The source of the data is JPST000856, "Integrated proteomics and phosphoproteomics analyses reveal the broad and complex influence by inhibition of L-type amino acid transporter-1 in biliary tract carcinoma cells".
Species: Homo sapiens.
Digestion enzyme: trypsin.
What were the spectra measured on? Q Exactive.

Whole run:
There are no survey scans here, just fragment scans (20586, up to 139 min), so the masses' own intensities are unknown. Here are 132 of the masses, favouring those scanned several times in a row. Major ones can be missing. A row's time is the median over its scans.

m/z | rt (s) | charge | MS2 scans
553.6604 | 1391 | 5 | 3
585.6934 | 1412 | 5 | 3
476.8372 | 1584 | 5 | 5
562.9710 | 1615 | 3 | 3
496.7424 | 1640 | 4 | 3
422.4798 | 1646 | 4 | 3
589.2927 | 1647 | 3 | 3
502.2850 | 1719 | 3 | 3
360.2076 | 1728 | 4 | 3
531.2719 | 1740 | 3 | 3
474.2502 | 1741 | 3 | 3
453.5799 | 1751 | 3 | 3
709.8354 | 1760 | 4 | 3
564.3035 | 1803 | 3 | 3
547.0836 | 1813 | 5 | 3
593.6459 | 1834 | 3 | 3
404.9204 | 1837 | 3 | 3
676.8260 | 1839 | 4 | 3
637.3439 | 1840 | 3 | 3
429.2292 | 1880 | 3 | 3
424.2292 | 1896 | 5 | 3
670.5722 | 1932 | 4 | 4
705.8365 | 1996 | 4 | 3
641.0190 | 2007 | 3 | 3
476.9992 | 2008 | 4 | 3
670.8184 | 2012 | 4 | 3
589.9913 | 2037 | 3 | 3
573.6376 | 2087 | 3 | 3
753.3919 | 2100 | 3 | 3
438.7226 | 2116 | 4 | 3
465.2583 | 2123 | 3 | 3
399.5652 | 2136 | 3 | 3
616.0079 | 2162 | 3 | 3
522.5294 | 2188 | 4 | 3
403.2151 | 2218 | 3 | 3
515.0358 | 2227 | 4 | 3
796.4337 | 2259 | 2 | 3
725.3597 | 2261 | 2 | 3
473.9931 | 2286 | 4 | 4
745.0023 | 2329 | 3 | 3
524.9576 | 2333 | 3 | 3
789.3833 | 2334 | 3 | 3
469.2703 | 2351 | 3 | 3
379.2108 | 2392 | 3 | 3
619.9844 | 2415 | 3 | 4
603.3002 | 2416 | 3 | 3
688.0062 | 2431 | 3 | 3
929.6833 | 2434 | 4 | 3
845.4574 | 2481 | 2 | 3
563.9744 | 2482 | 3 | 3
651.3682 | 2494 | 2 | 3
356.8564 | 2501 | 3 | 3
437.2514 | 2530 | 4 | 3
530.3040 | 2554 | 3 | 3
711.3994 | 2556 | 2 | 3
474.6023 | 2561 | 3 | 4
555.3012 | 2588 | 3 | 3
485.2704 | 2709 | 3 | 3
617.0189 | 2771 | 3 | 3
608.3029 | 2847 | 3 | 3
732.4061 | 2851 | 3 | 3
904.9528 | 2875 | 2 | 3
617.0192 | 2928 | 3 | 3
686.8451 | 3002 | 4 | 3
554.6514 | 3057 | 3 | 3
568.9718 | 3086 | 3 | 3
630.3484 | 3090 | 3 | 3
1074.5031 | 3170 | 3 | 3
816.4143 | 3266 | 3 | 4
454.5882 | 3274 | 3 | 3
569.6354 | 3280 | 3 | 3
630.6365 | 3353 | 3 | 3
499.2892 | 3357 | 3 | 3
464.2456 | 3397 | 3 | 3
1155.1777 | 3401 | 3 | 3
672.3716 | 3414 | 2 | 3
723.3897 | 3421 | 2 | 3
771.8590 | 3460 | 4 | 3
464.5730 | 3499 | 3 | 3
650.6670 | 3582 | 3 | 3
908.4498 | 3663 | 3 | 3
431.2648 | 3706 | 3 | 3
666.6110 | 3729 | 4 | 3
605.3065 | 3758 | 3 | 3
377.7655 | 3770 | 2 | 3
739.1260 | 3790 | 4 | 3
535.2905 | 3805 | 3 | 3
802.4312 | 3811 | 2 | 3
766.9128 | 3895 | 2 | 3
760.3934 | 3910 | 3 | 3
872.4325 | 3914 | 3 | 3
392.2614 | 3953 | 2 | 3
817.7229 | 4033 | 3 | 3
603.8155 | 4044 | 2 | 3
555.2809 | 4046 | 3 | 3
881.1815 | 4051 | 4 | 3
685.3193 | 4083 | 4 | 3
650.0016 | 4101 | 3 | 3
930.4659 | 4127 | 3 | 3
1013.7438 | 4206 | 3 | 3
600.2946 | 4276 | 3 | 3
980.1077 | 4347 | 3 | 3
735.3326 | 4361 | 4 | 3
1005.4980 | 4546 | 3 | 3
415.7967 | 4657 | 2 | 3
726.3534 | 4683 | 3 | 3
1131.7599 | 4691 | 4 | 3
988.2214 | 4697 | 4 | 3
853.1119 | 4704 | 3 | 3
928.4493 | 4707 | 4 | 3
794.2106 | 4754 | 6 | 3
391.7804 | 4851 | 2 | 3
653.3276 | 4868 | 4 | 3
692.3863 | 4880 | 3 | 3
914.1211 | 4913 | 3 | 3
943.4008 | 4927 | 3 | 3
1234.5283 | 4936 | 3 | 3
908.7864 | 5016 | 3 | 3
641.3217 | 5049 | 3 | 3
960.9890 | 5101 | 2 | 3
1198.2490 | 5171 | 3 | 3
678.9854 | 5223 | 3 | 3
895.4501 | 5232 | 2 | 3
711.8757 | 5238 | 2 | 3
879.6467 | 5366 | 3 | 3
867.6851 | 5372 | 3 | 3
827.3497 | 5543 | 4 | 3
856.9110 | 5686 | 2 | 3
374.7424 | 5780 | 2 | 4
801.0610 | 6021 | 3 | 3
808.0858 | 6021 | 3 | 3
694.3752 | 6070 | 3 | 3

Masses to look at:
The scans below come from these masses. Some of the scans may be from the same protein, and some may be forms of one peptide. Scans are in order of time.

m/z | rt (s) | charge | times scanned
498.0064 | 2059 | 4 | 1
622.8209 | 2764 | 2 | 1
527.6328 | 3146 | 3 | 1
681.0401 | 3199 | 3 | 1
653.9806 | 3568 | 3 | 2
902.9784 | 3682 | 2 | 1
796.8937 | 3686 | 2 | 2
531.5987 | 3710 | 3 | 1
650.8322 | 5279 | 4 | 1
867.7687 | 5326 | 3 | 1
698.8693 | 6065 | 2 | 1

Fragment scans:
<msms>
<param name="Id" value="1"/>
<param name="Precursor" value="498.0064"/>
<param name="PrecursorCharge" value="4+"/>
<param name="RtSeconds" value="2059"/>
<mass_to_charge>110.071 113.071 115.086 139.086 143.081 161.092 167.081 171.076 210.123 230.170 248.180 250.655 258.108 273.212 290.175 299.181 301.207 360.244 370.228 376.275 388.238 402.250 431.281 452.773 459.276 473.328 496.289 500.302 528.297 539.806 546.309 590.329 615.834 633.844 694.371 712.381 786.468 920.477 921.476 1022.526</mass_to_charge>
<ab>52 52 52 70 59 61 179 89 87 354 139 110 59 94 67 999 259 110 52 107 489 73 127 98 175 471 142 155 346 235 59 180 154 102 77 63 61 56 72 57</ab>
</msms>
Marked peaks: 230.170 cleaved tag, 273.212 a1, 301.207 b1, 360.244 a2, 370.228 b2-H2O, 376.275 y1, 388.238 b2, 402.250 y5 2+, 431.281 a3, 452.773 y6 2+, 459.276 b3, 473.328 y2, 496.289 y7 2+, 528.297 b4-H3PO4, 539.806 y8 2+, 590.329 y9 2+, 633.844 y10 2+, 712.381 b6-H3PO4, 786.468 y5-NH3
Possible sequences: {"(tmt)-ASAS(ph)PSTSSTSSRPK(tmt)": "moderate, 70%", "(tmt)-ASASPS(ph)TSSTSSRPK(tmt)": "very low, 25%"}
These differ only in where the modification sits.

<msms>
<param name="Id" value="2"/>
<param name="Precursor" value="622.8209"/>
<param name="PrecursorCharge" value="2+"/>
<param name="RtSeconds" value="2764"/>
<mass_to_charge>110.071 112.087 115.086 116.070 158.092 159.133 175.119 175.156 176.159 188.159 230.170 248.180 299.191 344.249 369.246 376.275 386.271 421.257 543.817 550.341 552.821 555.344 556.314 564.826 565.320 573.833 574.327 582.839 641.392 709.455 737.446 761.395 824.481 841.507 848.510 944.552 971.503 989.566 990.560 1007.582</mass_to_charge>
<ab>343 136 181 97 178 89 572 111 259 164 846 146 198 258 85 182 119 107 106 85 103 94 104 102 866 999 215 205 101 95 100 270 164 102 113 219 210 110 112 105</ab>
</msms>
Marked peaks: 112.087 immonium R-NH3, 158.092 y1-NH3, 175.119 y1, 230.170 cleaved tag, 386.271 b1, 421.257 b6-H3PO4 2+, 555.344 b3-NH3, 573.833 parent-H3PO4 2+, 641.392 b4-H3PO4, 761.395 y7-H3PO4, 841.507 b6-H3PO4
Possible sequences: {"(tmt)-RSVS(ph)LSMR": "moderate, 65%", "(tmt)-RSVSLS(ph)MR": "very low, 20%", "(tmt)-RS(ph)VSLSMR": "very low, 10%"}
These differ only in where the modification sits.

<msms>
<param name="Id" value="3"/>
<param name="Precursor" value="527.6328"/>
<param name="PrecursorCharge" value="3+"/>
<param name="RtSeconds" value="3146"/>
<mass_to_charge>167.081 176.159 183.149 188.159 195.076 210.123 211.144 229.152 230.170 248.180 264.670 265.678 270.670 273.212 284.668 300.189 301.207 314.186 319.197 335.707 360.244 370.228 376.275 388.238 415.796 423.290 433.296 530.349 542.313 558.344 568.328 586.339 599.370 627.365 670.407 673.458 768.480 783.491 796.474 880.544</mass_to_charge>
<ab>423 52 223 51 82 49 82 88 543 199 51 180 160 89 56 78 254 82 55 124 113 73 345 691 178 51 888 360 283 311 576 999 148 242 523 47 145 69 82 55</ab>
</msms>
Marked peaks: -
Possible sequences: no confident match

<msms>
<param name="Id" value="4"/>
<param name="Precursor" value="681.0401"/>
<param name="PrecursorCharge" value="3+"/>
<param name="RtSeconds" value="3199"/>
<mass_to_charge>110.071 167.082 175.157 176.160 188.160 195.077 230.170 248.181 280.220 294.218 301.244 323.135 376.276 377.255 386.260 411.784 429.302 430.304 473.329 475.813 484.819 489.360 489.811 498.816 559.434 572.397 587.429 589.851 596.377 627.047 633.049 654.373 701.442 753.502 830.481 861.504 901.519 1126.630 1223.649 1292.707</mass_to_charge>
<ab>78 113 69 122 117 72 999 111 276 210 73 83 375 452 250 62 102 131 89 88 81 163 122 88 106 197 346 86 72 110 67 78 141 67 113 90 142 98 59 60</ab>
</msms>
Marked peaks: 230.170 cleaved tag, 294.218 b1 2+, 376.276 y1, 377.255 b3-H3PO4 2+, 489.360 y2, 489.811 b5-H3PO4 2+, 559.434 a1, 572.397 y3-CH4SO, 587.429 b1, 589.851 b7-H3PO4 2+, 654.373 b8-H3PO4 2+, 701.442 y4-CH4SO, 753.502 b3-H3PO4, 830.481 y5-CH4SO, 901.519 y6-CH4SO, 1126.630 y8-CH4SO
Possible sequences: {"(tmt)-K(tmt)PS(ph)PQAEEM(ox)LK(tmt)": "very high, 99%"}

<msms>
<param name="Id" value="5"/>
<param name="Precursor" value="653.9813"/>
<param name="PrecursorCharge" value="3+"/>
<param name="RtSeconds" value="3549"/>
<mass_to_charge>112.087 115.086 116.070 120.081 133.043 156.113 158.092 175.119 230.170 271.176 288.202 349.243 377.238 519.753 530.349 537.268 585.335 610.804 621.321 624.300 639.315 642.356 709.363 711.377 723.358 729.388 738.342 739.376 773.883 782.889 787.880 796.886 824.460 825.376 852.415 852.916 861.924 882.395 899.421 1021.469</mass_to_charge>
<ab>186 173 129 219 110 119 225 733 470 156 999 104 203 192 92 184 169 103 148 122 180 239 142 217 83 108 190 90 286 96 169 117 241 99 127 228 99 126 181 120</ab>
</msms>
Marked peaks: 112.087 immonium R-NH3, 120.081 immonium F, 133.043 immonium C(cam), 158.092 y1-NH3, 175.119 y1, 230.170 cleaved tag, 271.176 y2-NH3, 288.202 y2, 349.243 a1, 377.238 b1, 519.753 b7 2+, 537.268 b2, 585.335 y5, 610.804 b9-H3PO4 2+, 621.321 parent-H3PO4 3+, 624.300 b3, 639.315 b10-H3PO4 2+, 642.356 y6, 711.377 y7-H3PO4, 723.358 b12-H3PO4 2+, 738.342 b4, 787.880 b13-H3PO4 2+, 824.460 y8-H3PO4, 825.376 b5, 882.395 b6, 1021.469 b7-NH3
Possible sequences: {"(tmt)-FC(cam)SNSGRLS(ph)GPAELR": "very high, 99%"}

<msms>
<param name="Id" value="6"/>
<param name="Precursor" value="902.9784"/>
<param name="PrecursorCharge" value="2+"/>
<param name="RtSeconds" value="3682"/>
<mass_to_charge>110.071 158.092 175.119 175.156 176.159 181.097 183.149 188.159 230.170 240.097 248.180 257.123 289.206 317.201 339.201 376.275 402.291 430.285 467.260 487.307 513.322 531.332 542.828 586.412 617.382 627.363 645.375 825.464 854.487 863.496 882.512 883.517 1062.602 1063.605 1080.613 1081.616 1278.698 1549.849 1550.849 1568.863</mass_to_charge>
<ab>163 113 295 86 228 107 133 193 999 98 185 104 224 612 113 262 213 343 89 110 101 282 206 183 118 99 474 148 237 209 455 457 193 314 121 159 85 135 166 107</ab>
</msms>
Marked peaks: 158.092 y1-NH3, 175.119 y1, 230.170 cleaved tag, 289.206 a1, 317.201 b1, 339.201 int PIQ, 402.291 a2, 430.285 b2, 467.260 int PIQQ, 513.322 b3-H2O, 531.332 b3, 617.382 a4, 627.363 b4-H2O, 645.375 b4, 825.464 b6-H3PO4, 882.512 y7, 883.517 y7 isotope, 1062.602 y9-H3PO4
Possible sequences: {"(tmt)-SLTNPT(ph)PIQQQLR": "very high, 99%"}

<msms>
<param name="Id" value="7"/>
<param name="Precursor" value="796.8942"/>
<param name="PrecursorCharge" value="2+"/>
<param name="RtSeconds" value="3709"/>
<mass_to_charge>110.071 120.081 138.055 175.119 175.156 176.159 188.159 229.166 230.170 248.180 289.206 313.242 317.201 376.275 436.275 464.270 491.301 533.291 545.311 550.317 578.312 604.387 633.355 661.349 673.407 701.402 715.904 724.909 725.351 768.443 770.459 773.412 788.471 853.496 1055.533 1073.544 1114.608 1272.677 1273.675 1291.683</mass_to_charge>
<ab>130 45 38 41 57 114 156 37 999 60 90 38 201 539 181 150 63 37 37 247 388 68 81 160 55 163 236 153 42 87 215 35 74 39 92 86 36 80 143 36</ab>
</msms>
Marked peaks: 120.081 immonium F, 230.170 cleaved tag, 289.206 a1, 317.201 b1, 376.275 y1, 436.275 a2, 464.270 b2, 491.301 y2, 550.317 a3, 578.312 b3, 604.387 y3, 661.349 b4-CH4SO, 673.407 y4-H3PO4, 725.351 b4, 770.459 y5-H3PO4
Possible sequences: {"(tmt)-SFNM(ox)PS(ph)LDK(tmt)": "very high, 99%"}

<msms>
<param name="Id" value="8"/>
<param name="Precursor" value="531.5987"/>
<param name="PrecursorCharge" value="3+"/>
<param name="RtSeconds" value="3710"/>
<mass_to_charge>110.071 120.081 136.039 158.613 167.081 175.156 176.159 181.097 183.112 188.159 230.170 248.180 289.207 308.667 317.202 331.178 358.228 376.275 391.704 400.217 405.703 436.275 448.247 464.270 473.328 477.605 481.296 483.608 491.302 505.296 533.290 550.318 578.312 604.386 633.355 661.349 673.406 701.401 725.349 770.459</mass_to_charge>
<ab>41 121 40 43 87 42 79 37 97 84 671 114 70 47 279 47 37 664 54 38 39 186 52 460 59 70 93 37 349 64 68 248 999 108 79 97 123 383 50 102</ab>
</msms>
The same neutral mass as scan 7, at another charge and at about the same time. The peaks in common include that scan's b1, b2, b3, b4, y1, y2 and y3.
Marked peaks: 120.081 immonium F, 230.170 cleaved tag, 289.207 a1, 317.202 b1, 376.275 y1, 436.275 a2, 464.270 b2, 491.302 y2, 550.318 a3, 578.312 b3, 604.386 y3, 661.349 b4-CH4SO, 673.406 y4-H3PO4, 725.349 b4, 770.459 y5-H3PO4
Possible sequences: {"(tmt)-SFNM(ox)PS(ph)LDK(tmt)": "very high, 99%"}

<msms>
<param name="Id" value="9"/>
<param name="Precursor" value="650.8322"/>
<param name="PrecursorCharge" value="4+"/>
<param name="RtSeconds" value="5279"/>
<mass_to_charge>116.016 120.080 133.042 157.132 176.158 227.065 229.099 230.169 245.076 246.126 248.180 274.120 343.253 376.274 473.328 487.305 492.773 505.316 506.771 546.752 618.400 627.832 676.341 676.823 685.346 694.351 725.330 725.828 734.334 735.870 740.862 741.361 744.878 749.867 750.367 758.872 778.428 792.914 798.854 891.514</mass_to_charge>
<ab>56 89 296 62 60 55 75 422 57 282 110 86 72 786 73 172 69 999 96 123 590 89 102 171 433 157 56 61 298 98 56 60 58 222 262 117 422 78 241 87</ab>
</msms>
Marked peaks: 133.042 immonium C(cam), 227.065 int ED-H2O, 230.169 cleaved tag, 245.076 int ED, 246.126 int LC(cam)-CO, 274.120 int LC(cam), 343.253 b1, 376.274 y1, 487.305 y2-H2O, 505.316 y2, 506.771 b7-H3PO4 2+, 546.752 b7-H2O 2+, 618.400 y3, 627.832 b9-H3PO4 2+, 676.823 b9 2+, 685.346 b10-H3PO4 2+, 725.330 b10-H2O 2+, 725.828 b10-NH3 2+, 734.334 b10 2+, 749.867 b11-H3PO4 2+, 750.367 b11-H3PO4 2+ isotope, 778.428 y4, 798.854 b11 2+, 891.514 y5
Possible sequences: {"(tmt)-LNRSNS(ph)ELEDEILC(cam)LEK(tmt)": "moderate, 65%", "(tmt)-LNRS(ph)NSELEDEILC(cam)LEK(tmt)": "very low, 35%"}
These differ only in where the modification sits.

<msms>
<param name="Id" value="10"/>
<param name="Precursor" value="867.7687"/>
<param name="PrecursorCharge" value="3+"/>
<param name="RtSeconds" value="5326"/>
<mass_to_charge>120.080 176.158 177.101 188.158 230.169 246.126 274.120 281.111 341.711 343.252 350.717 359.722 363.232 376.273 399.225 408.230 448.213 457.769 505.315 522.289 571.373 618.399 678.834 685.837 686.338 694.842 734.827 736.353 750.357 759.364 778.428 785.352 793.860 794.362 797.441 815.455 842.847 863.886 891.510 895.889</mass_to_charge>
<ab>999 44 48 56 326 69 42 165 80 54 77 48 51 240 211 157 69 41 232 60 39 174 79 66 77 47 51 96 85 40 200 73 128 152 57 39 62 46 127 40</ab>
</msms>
Marked peaks: 230.169 cleaved tag, 341.711 b4-H2O 2+, 343.252 b1, 350.717 b4 2+, 376.273 y1, 399.225 b5-H2O 2+, 408.230 b5 2+, 505.315 y2, 618.399 y3, 685.837 b10-H3PO4 2+, 686.338 b10-H3PO4 2+ isotope, 734.827 b10 2+, 750.357 b11-H3PO4 2+, 778.428 y4, 797.441 b5-H2O, 815.455 b5, 891.510 y5
Possible sequences: {"(tmt)-LNRSN(deam)S(ph)ELEDEILC(cam)LEK(tmt)": "high, 85%"}

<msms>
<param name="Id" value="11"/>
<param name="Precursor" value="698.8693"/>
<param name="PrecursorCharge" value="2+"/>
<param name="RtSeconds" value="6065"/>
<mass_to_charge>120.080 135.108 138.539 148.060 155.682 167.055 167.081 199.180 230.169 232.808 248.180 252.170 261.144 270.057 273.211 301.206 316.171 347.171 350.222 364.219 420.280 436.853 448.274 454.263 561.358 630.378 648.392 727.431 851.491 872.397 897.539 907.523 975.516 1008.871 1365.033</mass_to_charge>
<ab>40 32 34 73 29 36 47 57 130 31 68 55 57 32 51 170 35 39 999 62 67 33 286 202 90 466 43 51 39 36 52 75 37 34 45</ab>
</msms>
Marked peaks: 120.080 immonium F, 148.060 y1, 230.169 cleaved tag, 261.144 y2, 273.211 a1, 301.206 b1, 420.280 a2, 448.274 b2, 561.358 b3, 630.378 b4-H3PO4, 727.431 b5-H3PO4, 851.491 y8-H3PO4
Possible sequences: {"(tmt)-AFLS(ph)PPTLLE": "high, 90%", "(tmt)-AFLSPPT(ph)LLE": "very low, 10%"}
These differ only in where the modification sits.

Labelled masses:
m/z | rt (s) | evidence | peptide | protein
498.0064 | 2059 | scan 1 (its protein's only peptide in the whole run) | (tmt)-ASAS(ph)PSTSSTSSRPK(tmt) (site uncertain) | PHACTR2 (rests on one peptide)
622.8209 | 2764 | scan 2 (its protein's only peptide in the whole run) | (tmt)-RSVS(ph)LSMR (site uncertain) | BNIP3L (rests on one peptide)
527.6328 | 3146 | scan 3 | no label | -
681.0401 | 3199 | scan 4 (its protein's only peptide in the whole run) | (tmt)-K(tmt)PS(ph)PQAEEM(ox)LK(tmt) | MAD2L1BP (rests on one peptide)
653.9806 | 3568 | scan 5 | (tmt)-FC(cam)SNSGRLS(ph)GPAELR | MIA2
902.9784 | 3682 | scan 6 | (tmt)-SLTNPT(ph)PIQQQLR | RASAL2 (or a close relative)
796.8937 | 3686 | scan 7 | (tmt)-SFNM(ox)PS(ph)LDK(tmt) | MIA2 (or a close relative)
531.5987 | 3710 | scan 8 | (tmt)-SFNM(ox)PS(ph)LDK(tmt) | MIA2 (or a close relative)
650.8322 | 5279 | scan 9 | (tmt)-LNRSNS(ph)ELEDEILC(cam)LEK(tmt) (site uncertain) | MIA2 (or a close relative)
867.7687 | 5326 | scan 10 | (tmt)-LNRSN(deam)S(ph)ELEDEILC(cam)LEK(tmt) | MIA2 (or a close relative)
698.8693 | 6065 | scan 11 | (tmt)-AFLS(ph)PPTLLE (site uncertain) | MIA2

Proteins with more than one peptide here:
- Scans 5, 7, 8, 9, 10 and 11: 4 peptides of Melanoma inhibitory activity protein 2 (MIA2, Q96PC5). These scans cover residues 742-758, 1141-1150 and 1235-1258 of its 1412 residues. 2 of the peptides could also come from a close relative.